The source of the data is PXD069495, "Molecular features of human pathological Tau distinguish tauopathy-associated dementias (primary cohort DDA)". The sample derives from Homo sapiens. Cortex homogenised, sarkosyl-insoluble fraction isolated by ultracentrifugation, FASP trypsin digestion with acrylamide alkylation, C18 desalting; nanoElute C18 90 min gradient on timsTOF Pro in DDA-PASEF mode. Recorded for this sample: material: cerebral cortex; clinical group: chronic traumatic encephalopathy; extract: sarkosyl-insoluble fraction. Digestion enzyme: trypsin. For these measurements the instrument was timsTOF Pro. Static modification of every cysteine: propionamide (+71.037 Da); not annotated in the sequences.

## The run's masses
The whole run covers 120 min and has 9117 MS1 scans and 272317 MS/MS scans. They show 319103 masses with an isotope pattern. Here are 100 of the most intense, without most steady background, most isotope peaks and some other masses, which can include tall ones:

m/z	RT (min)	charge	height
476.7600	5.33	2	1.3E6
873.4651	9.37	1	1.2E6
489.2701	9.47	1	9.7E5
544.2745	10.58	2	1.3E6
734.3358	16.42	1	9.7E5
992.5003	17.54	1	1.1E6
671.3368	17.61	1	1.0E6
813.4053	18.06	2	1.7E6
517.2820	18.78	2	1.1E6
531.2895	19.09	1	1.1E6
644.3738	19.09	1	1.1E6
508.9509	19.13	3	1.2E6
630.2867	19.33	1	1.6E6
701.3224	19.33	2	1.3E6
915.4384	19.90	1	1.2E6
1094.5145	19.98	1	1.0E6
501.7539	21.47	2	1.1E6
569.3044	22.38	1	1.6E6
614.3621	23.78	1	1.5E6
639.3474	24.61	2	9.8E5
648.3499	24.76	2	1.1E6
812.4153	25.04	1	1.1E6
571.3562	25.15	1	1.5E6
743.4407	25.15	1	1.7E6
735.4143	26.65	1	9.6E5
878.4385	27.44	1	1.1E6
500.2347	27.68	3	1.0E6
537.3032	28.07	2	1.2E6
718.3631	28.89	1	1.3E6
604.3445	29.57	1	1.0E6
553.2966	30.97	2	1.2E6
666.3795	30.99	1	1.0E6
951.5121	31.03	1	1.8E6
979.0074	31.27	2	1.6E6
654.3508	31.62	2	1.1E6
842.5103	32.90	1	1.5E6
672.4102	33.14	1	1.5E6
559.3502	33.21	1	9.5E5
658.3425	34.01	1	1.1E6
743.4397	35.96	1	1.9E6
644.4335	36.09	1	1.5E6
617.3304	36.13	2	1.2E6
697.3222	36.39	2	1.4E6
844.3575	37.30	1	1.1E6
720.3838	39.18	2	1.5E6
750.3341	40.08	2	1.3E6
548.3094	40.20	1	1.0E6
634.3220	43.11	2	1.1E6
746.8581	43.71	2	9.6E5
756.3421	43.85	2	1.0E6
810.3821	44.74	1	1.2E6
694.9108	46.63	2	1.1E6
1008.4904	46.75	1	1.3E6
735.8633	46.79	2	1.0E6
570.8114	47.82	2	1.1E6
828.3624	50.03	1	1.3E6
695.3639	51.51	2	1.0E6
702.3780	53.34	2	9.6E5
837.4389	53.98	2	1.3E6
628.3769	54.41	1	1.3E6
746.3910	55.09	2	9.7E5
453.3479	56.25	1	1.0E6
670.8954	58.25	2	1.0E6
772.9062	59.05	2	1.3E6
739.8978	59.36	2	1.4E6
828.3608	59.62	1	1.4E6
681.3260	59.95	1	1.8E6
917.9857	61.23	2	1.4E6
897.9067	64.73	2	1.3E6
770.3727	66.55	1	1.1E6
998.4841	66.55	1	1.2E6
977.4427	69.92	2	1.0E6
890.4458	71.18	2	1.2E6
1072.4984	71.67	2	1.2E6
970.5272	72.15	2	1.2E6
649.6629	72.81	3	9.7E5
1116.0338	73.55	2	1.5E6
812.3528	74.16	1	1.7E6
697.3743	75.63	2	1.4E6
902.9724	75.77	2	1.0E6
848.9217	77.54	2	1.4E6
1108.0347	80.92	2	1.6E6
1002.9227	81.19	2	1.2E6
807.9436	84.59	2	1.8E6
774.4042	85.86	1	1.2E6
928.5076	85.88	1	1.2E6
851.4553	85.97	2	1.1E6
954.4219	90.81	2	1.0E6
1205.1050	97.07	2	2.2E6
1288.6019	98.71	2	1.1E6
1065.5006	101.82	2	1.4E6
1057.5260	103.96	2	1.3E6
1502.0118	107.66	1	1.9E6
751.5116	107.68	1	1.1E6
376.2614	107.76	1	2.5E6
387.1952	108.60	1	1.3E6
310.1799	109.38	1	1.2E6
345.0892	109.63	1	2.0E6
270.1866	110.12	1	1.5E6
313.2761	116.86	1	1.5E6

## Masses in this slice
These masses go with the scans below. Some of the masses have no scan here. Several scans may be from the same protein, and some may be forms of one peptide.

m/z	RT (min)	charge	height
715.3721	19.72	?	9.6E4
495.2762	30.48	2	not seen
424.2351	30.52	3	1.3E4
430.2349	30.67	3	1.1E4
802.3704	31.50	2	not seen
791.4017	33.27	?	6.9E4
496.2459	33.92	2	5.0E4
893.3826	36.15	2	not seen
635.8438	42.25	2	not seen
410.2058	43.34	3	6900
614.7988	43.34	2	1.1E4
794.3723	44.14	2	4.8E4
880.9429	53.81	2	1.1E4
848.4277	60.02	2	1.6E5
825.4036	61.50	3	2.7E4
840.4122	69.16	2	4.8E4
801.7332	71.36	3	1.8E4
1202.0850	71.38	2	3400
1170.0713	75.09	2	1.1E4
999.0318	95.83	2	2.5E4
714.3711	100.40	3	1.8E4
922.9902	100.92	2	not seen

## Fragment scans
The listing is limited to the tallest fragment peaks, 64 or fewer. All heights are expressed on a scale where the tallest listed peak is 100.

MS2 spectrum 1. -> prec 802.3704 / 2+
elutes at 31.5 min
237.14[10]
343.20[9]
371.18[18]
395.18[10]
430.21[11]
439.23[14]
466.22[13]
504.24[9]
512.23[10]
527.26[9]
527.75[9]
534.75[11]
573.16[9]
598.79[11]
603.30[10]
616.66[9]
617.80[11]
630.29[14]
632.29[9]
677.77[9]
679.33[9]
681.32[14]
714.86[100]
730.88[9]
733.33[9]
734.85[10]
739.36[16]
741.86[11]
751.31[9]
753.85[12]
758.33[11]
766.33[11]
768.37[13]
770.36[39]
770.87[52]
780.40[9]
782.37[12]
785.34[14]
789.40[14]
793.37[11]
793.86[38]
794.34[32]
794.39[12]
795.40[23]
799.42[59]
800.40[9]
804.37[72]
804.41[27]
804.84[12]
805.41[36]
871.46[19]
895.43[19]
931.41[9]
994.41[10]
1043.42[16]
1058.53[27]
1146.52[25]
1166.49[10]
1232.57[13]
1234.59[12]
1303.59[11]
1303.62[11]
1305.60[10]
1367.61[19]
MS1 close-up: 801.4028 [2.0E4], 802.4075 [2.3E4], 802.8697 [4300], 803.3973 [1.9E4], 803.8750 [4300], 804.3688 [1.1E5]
Matched peaks: 439.23 -> y3 +TYR, 1367.61 -> y10, 237.14 -> b2 +HV, 512.23 -> b4 +CT, 1303.59 -> y10-CH4SO, 770.36 -> precursor-CH4SO++, 793.37 -> precursor-H2O++, 793.86 -> precursor-NH3++, 770.87 -> precursor-CH4SO++ isotope
Peptide call: HVCTM(ox)ETYITYR (probable, 90%)
Source protein: Sorting nexin-30 (SNX30, Q5VWJ9)

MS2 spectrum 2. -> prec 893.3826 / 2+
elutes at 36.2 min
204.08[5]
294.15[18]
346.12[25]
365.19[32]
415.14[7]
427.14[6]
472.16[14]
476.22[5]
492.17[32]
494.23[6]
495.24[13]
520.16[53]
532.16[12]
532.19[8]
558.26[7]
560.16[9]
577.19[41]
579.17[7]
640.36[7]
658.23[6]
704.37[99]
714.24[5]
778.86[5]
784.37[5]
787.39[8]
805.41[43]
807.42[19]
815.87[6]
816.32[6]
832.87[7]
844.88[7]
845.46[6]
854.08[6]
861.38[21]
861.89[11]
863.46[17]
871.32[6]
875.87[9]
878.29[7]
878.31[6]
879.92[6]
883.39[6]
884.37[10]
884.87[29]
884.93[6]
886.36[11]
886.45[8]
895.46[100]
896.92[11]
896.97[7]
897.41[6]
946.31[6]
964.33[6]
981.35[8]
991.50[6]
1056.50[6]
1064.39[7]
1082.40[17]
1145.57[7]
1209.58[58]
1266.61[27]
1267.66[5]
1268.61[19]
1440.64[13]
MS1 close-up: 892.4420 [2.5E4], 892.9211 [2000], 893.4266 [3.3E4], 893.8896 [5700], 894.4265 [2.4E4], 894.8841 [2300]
Matched peaks: 294.15 -> y2 +M(ox)K, 365.19 -> y3 +A, 494.23 -> y4 +E, 704.37 -> y6 +PL, 805.41 -> y7 +T, 1209.58 -> y11, 1266.61 -> y12 +G, 1440.64 -> y13 +C, 346.12 -> b3 +CGN, 520.16 -> b4 +C, 577.19 -> b5 +G, 981.35 -> b9, 1082.40 -> b10 +T, 476.22 -> y4-H2O, 787.39 -> y7-H2O, 560.16 -> b5-NH3, 714.24 -> b7-NH3, 964.33 -> b9-NH3, 1064.39 -> b10-H2O, 204.08 -> a2, 492.17 -> a4, 884.37 -> precursor-H2O++, 884.87 -> precursor-NH3++, 558.26 -> int(PLEAM(ox))
Peptide call: CGNCGPGYSTPLEAM(ox)K (secure, 99%)
Source protein: Methanethiol oxidase (SELENBP1, Q13228)

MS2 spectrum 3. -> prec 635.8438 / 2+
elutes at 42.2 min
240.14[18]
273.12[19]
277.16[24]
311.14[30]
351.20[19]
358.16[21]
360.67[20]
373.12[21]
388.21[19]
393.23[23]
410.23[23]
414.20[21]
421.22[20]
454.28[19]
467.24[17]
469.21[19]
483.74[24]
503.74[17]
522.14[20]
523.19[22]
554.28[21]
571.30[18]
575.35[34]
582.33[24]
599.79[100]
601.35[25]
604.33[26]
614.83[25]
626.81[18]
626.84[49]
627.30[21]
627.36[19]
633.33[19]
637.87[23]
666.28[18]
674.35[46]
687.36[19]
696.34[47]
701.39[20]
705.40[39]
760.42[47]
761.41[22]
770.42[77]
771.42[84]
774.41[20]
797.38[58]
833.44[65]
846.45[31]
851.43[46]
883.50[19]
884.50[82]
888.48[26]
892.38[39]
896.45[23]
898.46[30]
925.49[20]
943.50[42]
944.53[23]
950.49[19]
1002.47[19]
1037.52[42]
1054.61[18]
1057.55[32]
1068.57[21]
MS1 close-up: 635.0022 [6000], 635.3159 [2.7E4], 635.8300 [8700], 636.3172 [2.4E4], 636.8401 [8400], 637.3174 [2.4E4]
Matched peaks: nothing assigned
Peptide call: unknown

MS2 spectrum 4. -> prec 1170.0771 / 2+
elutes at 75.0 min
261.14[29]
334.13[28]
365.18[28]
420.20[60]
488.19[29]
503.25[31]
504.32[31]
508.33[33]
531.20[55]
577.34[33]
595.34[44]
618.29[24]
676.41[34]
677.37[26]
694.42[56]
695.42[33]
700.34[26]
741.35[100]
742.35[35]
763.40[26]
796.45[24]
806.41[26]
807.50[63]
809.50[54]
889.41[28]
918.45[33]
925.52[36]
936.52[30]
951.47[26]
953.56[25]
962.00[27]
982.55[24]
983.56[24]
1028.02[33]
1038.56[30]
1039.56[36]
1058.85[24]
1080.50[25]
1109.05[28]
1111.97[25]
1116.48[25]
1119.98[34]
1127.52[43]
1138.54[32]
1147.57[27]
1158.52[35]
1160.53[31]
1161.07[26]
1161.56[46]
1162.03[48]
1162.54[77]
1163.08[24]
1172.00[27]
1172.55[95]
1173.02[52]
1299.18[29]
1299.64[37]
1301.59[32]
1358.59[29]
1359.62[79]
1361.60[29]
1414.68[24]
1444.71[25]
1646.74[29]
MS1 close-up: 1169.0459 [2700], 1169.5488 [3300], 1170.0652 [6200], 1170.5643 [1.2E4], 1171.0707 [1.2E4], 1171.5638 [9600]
Matched peaks: 420.20 -> y3 +CAR, 918.45 -> y9, 1301.59 -> y13, 1358.59 -> y14 +G, 595.34 -> b6, 694.42 -> b7 +V, 807.50 -> b8 +I, 1038.56 -> b10 +CG, 365.18 -> b4-H2O, 577.34 -> b6-H2O, 676.41 -> b7-H2O, 1161.07 -> precursor-H2O++, 1161.56 -> precursor-NH3++, 1039.56 -> b10 isotope
Peptide call: SPPTVLVICGPGNN(deam)GGDGLVCAR (favoured, 75%) or SPPTVLVICGPGN(deam)NGGDGLVCAR (outside chance, 5%)
Source protein: NAD(P)H-hydrate epimerase (NAXE, Q8NCW5), if the peptide is right

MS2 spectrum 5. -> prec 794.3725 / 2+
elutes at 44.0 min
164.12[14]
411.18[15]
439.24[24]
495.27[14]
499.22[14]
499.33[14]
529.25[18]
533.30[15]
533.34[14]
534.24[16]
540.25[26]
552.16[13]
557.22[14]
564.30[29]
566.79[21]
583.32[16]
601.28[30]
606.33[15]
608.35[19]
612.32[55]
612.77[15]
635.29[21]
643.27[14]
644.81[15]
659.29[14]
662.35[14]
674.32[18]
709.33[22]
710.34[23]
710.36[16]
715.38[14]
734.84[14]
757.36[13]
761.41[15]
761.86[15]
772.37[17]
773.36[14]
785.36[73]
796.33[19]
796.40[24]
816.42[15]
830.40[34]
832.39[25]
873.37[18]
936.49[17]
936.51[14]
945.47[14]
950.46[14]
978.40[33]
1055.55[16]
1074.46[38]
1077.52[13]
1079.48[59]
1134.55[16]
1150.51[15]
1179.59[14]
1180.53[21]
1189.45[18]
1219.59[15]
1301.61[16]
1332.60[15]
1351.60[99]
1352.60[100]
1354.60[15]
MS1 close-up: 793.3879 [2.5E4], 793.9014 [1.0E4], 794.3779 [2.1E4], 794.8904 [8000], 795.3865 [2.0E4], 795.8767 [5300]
Matched peaks: 439.24 -> y3 +TYR, 715.38 -> y5 +YI, 816.42 -> y6 +T, 945.47 -> y7 +E, 1351.60 -> y10 +CTM, 411.18 -> b3 +HVC, 643.27 -> b5 +TM, 873.37 -> b7 +ET, 785.36 -> precursor-H2O++, 1352.60 -> y10 isotope
Peptide call: HVCTMETYITYR (secure, 99%)
Source protein: Sorting nexin-30 (SNX30, Q5VWJ9)

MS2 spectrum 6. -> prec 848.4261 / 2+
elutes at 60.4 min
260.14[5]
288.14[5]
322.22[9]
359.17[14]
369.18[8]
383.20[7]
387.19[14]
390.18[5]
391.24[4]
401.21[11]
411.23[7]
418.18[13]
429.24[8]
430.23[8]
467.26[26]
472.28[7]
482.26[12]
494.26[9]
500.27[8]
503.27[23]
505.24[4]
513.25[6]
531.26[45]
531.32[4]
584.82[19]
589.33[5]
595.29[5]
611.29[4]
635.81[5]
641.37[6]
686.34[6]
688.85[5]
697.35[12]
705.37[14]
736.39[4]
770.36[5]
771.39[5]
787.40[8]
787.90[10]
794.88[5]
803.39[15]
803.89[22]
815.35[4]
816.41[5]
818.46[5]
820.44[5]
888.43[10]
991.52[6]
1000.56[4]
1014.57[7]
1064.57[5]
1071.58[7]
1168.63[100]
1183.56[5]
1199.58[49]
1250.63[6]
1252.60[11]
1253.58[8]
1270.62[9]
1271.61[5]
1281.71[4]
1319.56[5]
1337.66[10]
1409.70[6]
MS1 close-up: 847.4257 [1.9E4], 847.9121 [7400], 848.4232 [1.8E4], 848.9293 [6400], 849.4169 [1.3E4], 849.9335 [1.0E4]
Matched peaks: 531.32 -> y5, 705.37 -> y7 +SS, 818.46 -> y8 +I, 1064.57 -> y10 +VM(ox), 1250.63 -> y12 +GE, 1337.66 -> y13 +S, 288.14 -> b2 +CL, 359.17 -> b3 +A, 401.21 -> y4-NH3, 1000.56 -> y10-CH4SO, 260.14 -> a2, 816.41 -> precursor-CH4SO++
Peptide call: CLASGEVM(ox)ISSLGDVK (probable, 85%)
Source protein: Methanethiol oxidase (SELENBP1, Q13228)

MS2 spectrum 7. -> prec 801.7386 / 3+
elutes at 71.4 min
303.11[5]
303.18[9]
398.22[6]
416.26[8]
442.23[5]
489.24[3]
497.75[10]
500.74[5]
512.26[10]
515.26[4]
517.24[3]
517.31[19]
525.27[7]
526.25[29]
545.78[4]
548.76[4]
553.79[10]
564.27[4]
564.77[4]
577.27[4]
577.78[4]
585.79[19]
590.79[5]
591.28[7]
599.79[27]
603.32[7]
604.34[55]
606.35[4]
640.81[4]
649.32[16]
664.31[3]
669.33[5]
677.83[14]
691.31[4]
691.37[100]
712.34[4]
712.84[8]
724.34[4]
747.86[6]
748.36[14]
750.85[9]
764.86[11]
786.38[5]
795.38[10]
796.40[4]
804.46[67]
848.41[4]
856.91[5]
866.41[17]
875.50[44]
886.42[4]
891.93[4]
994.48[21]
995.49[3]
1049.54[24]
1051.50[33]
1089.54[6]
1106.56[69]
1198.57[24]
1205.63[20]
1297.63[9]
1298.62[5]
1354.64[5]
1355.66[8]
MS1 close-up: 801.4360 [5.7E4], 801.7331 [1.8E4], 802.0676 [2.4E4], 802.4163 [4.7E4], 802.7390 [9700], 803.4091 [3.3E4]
Matched peaks: 303.18 -> y2 +QR, 416.26 -> y3 +I, 517.31 -> y4 +T, 604.34 -> y5 +S, 691.37 -> y6 +S, 804.46 -> y7 +L, 875.50 -> y8 +A, 1049.54 -> y9 +C, 525.27 -> y9++, 1106.56 -> y10 +G, 553.79 -> y10++, 1205.63 -> y11 +V, 603.32 -> y11++, 669.33 -> y19+++, 398.22 -> b3 +FLH, 512.26 -> b4 +N, 724.34 -> b6 +PD, 795.38 -> b7 +A, 866.41 -> b8 +A, 994.48 -> b9 +Q, 497.75 -> b9++, 1051.50 -> b10 +G, 526.25 -> b10++, 1198.57 -> b11 +F, 599.79 -> b11++, 1297.63 -> b12 +V, 649.32 -> b12++, 1354.64 -> b13 +G, 677.83 -> b13++, 764.86 -> b14++ +C, 856.91 -> b16++ +AL, 1089.54 -> y10-NH3, 796.40 -> y15-NH3++, 848.41 -> b8-H2O, 517.24 -> b10-H2O++, 590.79 -> b11-H2O++, 591.28 -> b11-NH3++, 640.81 -> b12-NH3++, 303.11 -> int(GCA), 1355.66 -> b13 isotope
Peptide call: FLHNPDAAQGFVGCALSSTIQR (secure, 99%)
Source protein: Methanethiol oxidase (SELENBP1, Q13228)

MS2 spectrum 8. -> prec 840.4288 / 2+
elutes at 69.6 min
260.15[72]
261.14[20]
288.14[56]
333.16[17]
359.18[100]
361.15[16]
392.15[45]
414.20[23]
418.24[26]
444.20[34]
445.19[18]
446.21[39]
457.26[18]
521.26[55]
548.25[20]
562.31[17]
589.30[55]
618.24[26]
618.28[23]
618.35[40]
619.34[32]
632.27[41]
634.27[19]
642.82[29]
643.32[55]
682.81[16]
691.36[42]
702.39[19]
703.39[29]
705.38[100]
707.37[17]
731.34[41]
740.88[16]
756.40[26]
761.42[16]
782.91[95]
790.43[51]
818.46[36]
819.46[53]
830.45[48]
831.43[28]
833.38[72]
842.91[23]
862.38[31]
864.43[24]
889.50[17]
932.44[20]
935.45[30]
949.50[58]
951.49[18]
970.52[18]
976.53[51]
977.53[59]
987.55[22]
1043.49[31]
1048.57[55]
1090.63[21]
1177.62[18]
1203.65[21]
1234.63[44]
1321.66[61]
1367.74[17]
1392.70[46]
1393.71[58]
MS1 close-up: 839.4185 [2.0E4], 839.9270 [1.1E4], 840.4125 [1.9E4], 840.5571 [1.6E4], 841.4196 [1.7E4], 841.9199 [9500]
Against scan 6, this peptide measures about 15.99 Da lighter. Shared peaks include that scan's b2, b3, y7 and y8. Shifted by that mass: that scan's y10 to 1048.57, y12 to 1234.63, y13 to 1321.66.
Matched peaks: 418.24 -> y4, 618.35 -> y6 +SL, 705.38 -> y7 +S, 818.46 -> y8 +I, 949.50 -> y9 +M, 1048.57 -> y10 +V, 1177.62 -> y11 +E, 589.30 -> y11++, 1234.63 -> y12 +G, 1321.66 -> y13 +S, 1392.70 -> y14 +A, 288.14 -> b2 +CL, 359.18 -> b3 +A, 446.21 -> b4 +S, 632.27 -> b6 +GE, 731.34 -> b7 +V, 862.38 -> b8 +M, 260.15 -> a2, 831.43 -> precursor-H2O++, 1393.71 -> y14 isotope
Peptide call: CLASGEVMISSLGDVK (secure, 99%)
Source protein: Methanethiol oxidase (SELENBP1, Q13228)

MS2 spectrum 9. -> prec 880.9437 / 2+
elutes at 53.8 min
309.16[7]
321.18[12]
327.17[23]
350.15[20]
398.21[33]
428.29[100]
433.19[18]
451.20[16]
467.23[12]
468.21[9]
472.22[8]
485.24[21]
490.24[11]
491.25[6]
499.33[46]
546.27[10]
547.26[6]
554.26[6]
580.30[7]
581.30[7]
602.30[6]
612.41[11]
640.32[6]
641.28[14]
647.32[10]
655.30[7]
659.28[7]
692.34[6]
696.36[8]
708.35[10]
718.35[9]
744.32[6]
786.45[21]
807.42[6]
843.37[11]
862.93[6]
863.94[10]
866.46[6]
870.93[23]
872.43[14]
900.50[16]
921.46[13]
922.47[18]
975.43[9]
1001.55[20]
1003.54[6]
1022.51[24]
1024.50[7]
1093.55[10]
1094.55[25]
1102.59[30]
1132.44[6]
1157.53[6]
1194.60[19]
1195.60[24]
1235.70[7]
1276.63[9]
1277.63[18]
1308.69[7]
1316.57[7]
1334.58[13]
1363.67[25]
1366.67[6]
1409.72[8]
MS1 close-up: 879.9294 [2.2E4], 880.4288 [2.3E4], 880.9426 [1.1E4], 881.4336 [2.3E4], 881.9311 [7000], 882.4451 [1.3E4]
Matched peaks: nothing assigned
Peptide call: unknown

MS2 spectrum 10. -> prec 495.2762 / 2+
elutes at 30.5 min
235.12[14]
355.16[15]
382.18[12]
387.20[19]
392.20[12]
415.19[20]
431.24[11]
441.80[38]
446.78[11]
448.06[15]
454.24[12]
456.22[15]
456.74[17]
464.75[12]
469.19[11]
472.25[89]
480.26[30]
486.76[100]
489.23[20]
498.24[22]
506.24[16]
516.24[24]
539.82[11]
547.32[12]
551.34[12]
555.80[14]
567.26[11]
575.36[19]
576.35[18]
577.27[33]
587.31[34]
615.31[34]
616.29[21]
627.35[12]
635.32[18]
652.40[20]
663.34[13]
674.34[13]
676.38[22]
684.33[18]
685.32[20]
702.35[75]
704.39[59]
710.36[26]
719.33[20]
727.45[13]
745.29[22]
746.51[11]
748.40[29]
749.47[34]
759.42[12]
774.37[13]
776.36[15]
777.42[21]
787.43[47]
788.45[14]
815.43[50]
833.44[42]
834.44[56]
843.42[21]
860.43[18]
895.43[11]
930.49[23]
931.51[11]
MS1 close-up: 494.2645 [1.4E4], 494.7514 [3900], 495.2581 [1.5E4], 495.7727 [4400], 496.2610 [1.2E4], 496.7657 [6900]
Matched peaks: 575.36 -> y5, 704.39 -> y6 +E, 833.44 -> y7 +E, 415.19 -> b3 +REE, 516.24 -> b4 +T, 615.31 -> b5 +V, 702.35 -> b6 +S, 815.43 -> b7 +L, 498.24 -> b4-H2O, 684.33 -> b6-H2O, 685.32 -> b6-NH3, 387.20 -> a3, 587.31 -> a5, 674.34 -> a6, 787.43 -> a7, 486.76 -> precursor-NH3++
Peptide call: REETVSLR (secure, 99%)
Source protein: Proteasome subunit beta type-1 (PSMB1, P20618)

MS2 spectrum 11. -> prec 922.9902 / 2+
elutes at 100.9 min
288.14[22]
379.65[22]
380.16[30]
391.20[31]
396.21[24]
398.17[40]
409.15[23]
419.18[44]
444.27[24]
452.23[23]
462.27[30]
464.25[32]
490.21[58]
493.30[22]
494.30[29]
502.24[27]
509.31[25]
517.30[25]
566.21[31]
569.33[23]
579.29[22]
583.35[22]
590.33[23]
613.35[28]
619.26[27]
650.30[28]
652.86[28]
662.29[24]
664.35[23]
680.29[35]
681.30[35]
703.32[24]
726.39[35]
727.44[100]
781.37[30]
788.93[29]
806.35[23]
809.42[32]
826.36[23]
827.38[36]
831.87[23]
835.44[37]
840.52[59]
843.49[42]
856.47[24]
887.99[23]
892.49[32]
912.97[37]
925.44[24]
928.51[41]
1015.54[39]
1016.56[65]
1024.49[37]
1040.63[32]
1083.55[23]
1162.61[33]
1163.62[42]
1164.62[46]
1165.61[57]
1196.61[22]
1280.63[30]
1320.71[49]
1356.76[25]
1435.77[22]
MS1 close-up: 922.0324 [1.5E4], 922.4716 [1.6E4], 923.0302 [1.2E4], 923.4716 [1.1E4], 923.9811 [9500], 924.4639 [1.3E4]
Matched peaks: 517.30 -> y4, 727.44 -> y6 +PL, 840.52 -> y7 +I, 1040.63 -> y9 +SI, 288.14 -> b2 +CL, 419.18 -> b3 +M, 490.21 -> b4 +A, 613.35 -> y5-NH3
Peptide call: CLMAWESIIPLLQEK (secure, 99%)
Source protein: Sorting nexin-30 (SNX30, Q5VWJ9)

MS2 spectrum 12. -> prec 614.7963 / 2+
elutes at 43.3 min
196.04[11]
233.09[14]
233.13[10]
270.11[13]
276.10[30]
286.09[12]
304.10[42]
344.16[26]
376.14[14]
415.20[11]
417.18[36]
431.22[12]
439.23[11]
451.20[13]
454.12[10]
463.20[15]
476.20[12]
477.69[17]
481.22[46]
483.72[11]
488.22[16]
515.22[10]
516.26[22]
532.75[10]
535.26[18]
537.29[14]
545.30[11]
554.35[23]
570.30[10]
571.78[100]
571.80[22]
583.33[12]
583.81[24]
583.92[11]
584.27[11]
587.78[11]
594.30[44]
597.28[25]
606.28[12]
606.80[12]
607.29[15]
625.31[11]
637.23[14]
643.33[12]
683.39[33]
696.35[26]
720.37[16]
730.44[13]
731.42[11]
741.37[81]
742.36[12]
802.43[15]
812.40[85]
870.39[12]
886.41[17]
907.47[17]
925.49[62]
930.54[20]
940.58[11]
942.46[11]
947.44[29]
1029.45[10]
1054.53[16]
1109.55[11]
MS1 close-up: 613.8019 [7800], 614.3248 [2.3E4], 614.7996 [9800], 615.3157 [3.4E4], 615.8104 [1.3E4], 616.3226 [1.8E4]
Matched peaks: 344.16 -> y3 +TSH, 481.22 -> y4 +H, 594.30 -> y5 +L, 741.37 -> y6 +F, 812.40 -> y7 +A, 925.49 -> y8 +L, 1054.53 -> y9 +E, 304.10 -> b2 +CE, 417.18 -> b3 +L, 488.22 -> b4 +A, 463.20 -> y4-H2O, 907.47 -> y8-H2O, 286.09 -> b2-H2O, 276.10 -> a2, 606.28 -> precursor-NH3++, 439.23 -> int(LHTS)
Peptide call: CELAFLHTSH (secure, 99%)
Source protein: Methanethiol oxidase (SELENBP1, Q13228)

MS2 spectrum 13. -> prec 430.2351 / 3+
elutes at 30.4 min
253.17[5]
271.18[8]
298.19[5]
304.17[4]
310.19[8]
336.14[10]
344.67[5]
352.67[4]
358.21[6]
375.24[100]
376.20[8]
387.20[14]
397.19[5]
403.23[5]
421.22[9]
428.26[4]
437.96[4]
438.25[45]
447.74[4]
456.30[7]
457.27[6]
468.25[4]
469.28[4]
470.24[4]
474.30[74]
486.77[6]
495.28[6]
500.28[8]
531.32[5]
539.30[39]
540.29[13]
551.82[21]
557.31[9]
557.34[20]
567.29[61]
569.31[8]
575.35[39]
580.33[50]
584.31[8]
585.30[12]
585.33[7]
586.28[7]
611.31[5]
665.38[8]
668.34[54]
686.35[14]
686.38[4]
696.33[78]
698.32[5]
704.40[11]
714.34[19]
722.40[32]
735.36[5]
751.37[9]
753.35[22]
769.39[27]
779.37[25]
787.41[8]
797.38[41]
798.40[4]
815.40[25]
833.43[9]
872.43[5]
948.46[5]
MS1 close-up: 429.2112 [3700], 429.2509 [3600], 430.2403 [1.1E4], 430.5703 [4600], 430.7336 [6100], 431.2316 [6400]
Relative to scan 10, the neutral mass is about 299.15 Da heavier. The peaks in common include that scan's y5, y6 and y7. Moved by the same mass: scan 10's b3 to 714.34 (b6 here), b4 to 815.40 (b7 here).
Matched peaks: 375.24 -> y3 +SLR, 474.30 -> y4 +V, 575.35 -> y5 +T, 704.40 -> y6 +E, 833.43 -> y7 +E, 551.82 -> y9++ +IR, 580.33 -> y10++ +G, 585.30 -> b5, 714.34 -> b6 +E, 815.40 -> b7 +T, 271.18 -> y2-NH3, 358.21 -> y3-NH3, 557.34 -> y5-H2O, 686.38 -> y6-H2O, 438.25 -> b4-H2O, 567.29 -> b5-H2O, 696.33 -> b6-H2O, 797.38 -> b7-H2O, 557.31 -> a5, 686.35 -> a6
Peptide call: EGIREETVSLR (secure, 99%)
Source protein: Proteasome subunit beta type-1 (PSMB1, P20618)

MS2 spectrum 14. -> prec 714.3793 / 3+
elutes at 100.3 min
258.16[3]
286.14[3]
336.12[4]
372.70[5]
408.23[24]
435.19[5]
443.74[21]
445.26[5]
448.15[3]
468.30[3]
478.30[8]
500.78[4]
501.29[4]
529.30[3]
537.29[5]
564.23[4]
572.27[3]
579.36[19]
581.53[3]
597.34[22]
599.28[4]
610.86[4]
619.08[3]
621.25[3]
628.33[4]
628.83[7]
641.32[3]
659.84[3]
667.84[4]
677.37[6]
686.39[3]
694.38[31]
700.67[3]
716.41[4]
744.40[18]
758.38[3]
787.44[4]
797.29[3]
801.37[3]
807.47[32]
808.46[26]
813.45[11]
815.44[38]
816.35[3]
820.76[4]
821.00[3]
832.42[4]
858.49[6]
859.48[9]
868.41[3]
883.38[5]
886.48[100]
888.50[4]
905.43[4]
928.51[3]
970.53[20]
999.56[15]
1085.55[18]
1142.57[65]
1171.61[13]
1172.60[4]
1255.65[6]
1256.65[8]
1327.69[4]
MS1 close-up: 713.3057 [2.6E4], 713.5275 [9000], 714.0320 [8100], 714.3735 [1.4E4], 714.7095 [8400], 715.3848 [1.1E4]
Matched peaks: 478.30 -> y4, 579.36 -> y5 +T, 694.38 -> y6 +D, 807.47 -> y7 +L, 970.53 -> y8 +Y, 1085.55 -> y9 +D, 1142.57 -> y10 +G, 1255.65 -> y11 +I, 628.33 -> y11++, 258.16 -> b2 +TR, 468.30 -> b4 +PL, 597.34 -> b5 +E, 744.40 -> b6 +F, 372.70 -> b6++, 815.44 -> b7 +A, 408.23 -> b7++, 886.48 -> b8 +A, 443.74 -> b8++, 999.56 -> b9 +I, 1171.61 -> b11 +GD, 667.84 -> b12++ +Y, 832.42 -> b15++ +LDT, 716.41 -> a6, 286.14 -> int(IGD), 1256.65 -> y11 isotope
Peptide call: TRPLEFAAIGDYLDTFALK (secure, 99%)
Source protein: Sorting nexin-30 (SNX30, Q5VWJ9)

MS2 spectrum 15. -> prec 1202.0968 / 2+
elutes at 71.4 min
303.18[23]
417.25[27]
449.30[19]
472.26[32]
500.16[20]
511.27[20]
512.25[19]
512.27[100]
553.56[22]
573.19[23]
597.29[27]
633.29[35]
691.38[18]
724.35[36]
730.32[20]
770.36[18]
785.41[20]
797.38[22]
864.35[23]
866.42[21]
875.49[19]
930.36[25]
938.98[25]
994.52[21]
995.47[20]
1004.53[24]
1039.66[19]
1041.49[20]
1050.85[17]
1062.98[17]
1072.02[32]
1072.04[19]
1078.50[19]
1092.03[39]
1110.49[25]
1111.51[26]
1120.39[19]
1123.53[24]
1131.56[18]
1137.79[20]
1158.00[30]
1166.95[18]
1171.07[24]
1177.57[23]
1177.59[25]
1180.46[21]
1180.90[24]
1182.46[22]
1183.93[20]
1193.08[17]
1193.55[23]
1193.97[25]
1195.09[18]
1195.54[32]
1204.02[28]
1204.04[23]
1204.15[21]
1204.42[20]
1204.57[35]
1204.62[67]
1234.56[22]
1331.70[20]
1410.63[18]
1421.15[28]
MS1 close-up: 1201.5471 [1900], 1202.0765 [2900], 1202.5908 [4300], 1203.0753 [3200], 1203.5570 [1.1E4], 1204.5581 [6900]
Same neutral mass as scan 7, in a different charge state and at about the same time. Shared peaks include scan 7's b4, b6, b8, y2, y6 and y8.
Matched peaks: 303.18 -> y2 +QR, 691.38 -> y6, 875.49 -> y8 +AL, 1072.02 -> y20++, 512.27 -> b4, 724.35 -> b6 +PD, 866.42 -> b8 +AA, 1193.08 -> precursor-H2O++
Peptide call: FLHNPDAAQGFVGCALSSTIQR (probable, 90%)
Source protein: Methanethiol oxidase (SELENBP1, Q13228)

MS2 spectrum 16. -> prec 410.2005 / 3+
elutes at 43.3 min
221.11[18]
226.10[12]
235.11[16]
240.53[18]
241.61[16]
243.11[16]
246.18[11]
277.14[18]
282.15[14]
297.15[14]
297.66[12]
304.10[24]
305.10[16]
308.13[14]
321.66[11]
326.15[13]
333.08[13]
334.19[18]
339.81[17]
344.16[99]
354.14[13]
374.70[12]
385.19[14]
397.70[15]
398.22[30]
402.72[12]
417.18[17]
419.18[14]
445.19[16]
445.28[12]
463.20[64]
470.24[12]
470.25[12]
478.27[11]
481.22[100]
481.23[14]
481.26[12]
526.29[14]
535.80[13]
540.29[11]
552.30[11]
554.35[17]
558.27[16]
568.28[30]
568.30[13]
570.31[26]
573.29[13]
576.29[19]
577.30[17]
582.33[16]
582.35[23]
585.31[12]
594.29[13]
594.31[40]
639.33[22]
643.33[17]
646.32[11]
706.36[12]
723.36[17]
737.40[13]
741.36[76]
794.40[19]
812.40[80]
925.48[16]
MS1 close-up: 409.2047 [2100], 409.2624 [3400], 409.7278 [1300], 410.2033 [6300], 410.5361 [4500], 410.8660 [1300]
The same neutral mass as scan 12, in a different charge state and at about the same time. Recurring here: that scan's b2, b3, y3, y4, y5, y6, y7 and y8.
Matched peaks: 243.11 -> y2 +SH, 344.16 -> y3 +T, 481.22 -> y4 +H, 594.31 -> y5 +L, 297.66 -> y5++, 741.36 -> y6 +F, 812.40 -> y7 +A, 925.48 -> y8 +L, 304.10 -> b2 +CE, 417.18 -> b3 +L, 326.15 -> y3-H2O, 463.20 -> y4-H2O, 576.29 -> y5-H2O, 723.36 -> y6-H2O, 794.40 -> y7-H2O, 397.70 -> y7-H2O++, 398.22 -> int(FLH), 445.28 -> int(LAFL)
Peptide call: CELAFLHTSH (secure, 99%)
Source protein: Methanethiol oxidase (SELENBP1, Q13228)

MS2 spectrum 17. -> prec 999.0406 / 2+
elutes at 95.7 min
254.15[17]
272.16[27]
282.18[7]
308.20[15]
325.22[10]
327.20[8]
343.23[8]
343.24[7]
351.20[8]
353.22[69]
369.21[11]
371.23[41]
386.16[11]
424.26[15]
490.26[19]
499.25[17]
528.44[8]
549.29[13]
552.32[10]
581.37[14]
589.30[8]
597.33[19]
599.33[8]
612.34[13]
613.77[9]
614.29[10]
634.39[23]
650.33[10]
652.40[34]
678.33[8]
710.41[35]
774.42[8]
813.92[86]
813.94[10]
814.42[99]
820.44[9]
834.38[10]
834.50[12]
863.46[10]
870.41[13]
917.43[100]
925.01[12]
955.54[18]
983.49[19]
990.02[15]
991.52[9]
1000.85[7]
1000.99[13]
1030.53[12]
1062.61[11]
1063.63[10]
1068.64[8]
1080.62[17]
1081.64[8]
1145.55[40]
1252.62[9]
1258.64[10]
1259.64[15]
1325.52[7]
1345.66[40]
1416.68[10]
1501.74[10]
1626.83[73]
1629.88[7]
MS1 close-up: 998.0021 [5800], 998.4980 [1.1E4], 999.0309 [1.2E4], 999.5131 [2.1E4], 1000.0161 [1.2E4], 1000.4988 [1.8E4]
Matched peaks: 490.26 -> y4, 917.43 -> y8, 1030.53 -> y9 +I, 1145.55 -> y10 +D, 1258.64 -> y11 +I, 1345.66 -> y12 +S, 1416.68 -> y13 +A, 1626.83 -> y15 +PI, 813.92 -> y15++, 863.46 -> y16++ +V, 272.16 -> b3 +GLT, 371.23 -> b4 +V, 581.37 -> b6 +PI, 652.40 -> b7 +A, 1080.62 -> b11, 254.15 -> b3-H2O, 353.22 -> b4-H2O, 634.39 -> b7-H2O, 834.50 -> b9-H2O, 1062.61 -> b11-H2O, 343.23 -> a4, 990.02 -> precursor-H2O++, 282.18 -> int(PIA), 369.21 -> int(PIAS), 814.42 -> y15++ isotope, 1259.64 -> y11 isotope
Peptide call: GLTVPIASIDIPSGWDVEK (secure, 99%)
Source protein: NAD(P)H-hydrate epimerase (NAXE, Q8NCW5)

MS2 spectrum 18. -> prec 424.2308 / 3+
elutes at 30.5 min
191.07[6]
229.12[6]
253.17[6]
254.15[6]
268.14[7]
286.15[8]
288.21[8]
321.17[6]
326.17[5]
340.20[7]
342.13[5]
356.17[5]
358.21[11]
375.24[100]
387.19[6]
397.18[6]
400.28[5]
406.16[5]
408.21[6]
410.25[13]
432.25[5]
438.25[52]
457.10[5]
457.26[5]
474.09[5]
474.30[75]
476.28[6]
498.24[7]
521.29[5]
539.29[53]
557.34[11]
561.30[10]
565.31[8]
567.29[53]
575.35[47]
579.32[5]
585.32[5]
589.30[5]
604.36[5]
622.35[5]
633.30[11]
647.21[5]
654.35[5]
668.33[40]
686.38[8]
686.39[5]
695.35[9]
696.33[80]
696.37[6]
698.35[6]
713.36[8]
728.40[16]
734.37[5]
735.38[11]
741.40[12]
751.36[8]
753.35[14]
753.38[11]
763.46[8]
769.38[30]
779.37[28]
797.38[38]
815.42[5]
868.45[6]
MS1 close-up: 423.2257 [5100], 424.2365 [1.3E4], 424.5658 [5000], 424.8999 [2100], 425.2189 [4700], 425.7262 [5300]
Matched peaks: 288.21 -> y2 +LR, 375.24 -> y3 +S, 474.30 -> y4 +V, 575.35 -> y5 +T, 815.42 -> y7 +E(-h2o)E, 567.29 -> b5, 696.33 -> b6 +E, 797.38 -> b7 +T, 358.21 -> y3-NH3, 557.34 -> y5-H2O, 686.38 -> y6-H2O, 438.25 -> b4-H2O, 779.37 -> b7-H2O, 539.29 -> a5, 668.33 -> a6, 769.38 -> a7, 342.13 -> int(E(-h2o)ET), 397.18 -> int(RE(-h2o)E), 498.24 -> int(RE(-h2o)ET)
Peptide call: EGIRE(-h2o)ETVSLR (outside chance, 35%) or EGIREE(-h2o)TVSLR (outside chance, 35%) or E(-h2o)GIREETVSLR (outside chance, 20%)
Source protein: Proteasome subunit beta type-1 (PSMB1, P20618)

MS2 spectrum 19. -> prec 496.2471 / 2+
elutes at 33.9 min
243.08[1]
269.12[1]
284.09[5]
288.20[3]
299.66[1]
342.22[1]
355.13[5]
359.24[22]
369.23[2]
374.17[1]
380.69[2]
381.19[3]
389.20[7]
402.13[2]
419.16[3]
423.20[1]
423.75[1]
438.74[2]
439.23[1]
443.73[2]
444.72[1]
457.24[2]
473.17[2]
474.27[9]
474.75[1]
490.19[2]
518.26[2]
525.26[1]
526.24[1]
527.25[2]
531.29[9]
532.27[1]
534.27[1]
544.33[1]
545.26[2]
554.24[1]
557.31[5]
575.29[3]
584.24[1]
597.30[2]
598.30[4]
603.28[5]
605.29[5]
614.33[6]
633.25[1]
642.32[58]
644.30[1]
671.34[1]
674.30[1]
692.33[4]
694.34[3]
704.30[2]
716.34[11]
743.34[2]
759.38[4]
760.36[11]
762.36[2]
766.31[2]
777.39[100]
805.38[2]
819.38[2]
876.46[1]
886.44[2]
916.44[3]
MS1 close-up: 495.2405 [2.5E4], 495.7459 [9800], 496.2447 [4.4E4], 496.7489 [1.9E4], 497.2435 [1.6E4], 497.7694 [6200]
Matched peaks: 288.20 -> y2 +LR, 359.24 -> y3 +A, 474.27 -> y4 +D, 531.29 -> y5 +G, 614.33 -> y6 +T(-h2o), 777.39 -> y7 +Y, 389.20 -> y7++, 876.46 -> y8 +V, 438.74 -> y8++, 633.25 -> b6, 342.22 -> y3-NH3, 457.24 -> y4-NH3, 597.30 -> y6-NH3, 759.38 -> y7-H2O, 760.36 -> y7-NH3, 380.69 -> y7-NH3++, 419.16 -> int(YT(-h2o)GD)
Peptide call: DVYT(-h2o)GDALR (probable, 90%)
Source protein: Proteasome subunit beta type-1 (PSMB1, P20618)

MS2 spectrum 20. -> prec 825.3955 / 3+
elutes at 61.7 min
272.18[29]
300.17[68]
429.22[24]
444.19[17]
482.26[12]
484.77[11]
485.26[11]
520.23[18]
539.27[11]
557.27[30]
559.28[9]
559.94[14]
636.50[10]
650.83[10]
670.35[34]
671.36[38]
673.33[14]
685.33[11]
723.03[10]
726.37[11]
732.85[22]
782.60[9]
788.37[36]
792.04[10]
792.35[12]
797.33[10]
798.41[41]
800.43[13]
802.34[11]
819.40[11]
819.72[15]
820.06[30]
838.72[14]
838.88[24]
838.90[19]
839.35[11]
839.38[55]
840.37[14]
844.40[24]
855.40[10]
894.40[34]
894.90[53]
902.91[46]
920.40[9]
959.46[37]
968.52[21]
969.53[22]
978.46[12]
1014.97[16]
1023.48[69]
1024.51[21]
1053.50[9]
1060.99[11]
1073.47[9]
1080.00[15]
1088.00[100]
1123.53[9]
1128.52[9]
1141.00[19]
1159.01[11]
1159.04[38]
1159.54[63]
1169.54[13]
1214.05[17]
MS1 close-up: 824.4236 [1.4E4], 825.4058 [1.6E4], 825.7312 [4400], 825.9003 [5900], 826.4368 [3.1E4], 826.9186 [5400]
Matched peaks: 482.26 -> y4, 732.85 -> y12++, 838.88 -> y14++ +PD, 902.91 -> y15++ +Q, 959.46 -> y16++ +I, 1023.48 -> y17++ +Q, 1088.00 -> y18++ +E, 300.17 -> b2 +IW, 429.22 -> b3 +E, 557.27 -> b4 +Q, 670.35 -> b5 +I, 798.41 -> b6 +Q, 894.40 -> y15-NH3++, 1014.97 -> y17-NH3++, 539.27 -> b4-H2O, 272.18 -> a2, 819.40 -> precursor-H2O+++, 819.72 -> precursor-NH3+++, 444.19 -> int(WEQ), 894.90 -> y15-NH3++ isotope
Peptide call: IWEQIQPDLHTNDECVATYK (probable, 90%)
Source protein: Aminoacyl tRNA synthase complex-interacting multifunctional protein 1 (AIMP1, Q12904)

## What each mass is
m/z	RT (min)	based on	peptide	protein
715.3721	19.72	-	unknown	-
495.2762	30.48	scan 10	REETVSLR	PSMB1
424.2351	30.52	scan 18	EGIRE(-h2o)ETVSLR (site uncertain)	PSMB1
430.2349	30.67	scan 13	EGIREETVSLR	PSMB1
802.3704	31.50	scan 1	HVCTM(ox)ETYITYR	SNX30
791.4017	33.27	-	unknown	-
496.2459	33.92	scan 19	DVYT(-h2o)GDALR	PSMB1
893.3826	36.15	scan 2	CGNCGPGYSTPLEAM(ox)K	SELENBP1
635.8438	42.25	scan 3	unknown	-
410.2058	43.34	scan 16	CELAFLHTSH	SELENBP1
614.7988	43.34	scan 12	CELAFLHTSH	SELENBP1
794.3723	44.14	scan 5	HVCTMETYITYR	SNX30
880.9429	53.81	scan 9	unknown	-
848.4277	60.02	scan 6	CLASGEVM(ox)ISSLGDVK	SELENBP1
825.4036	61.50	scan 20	IWEQIQPDLHTNDECVATYK	AIMP1
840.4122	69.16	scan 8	CLASGEVMISSLGDVK	SELENBP1
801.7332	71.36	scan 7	FLHNPDAAQGFVGCALSSTIQR	SELENBP1
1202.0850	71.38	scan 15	FLHNPDAAQGFVGCALSSTIQR	SELENBP1
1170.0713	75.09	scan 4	SPPTVLVICGPGNN(deam)GGDGLVCAR (uncertain)	NAXE, if the peptide is right
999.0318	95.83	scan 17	GLTVPIASIDIPSGWDVEK	NAXE
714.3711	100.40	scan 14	TRPLEFAAIGDYLDTFALK	SNX30
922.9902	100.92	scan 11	CLMAWESIIPLLQEK	SNX30

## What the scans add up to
- Scans 1, 5, 11 and 14: 3 peptides of Sorting nexin-30 (SNX30, Q5VWJ9). These scans cover residues 101-112, 237-255 and 419-433 of its 437 residues.
- Scans 2, 6, 7, 8, 12, 15 and 16: 4 peptides of Methanethiol oxidase (SELENBP1, Q13228). These scans cover residues 5-20, 131-156 and 255-276 of its 472 residues.
- Scans 10, 13, 18 and 19: 3 peptides of Proteasome subunit beta type-1 (PSMB1, P20618). These scans cover residues 214-222 and 229-239 of its 241 residues.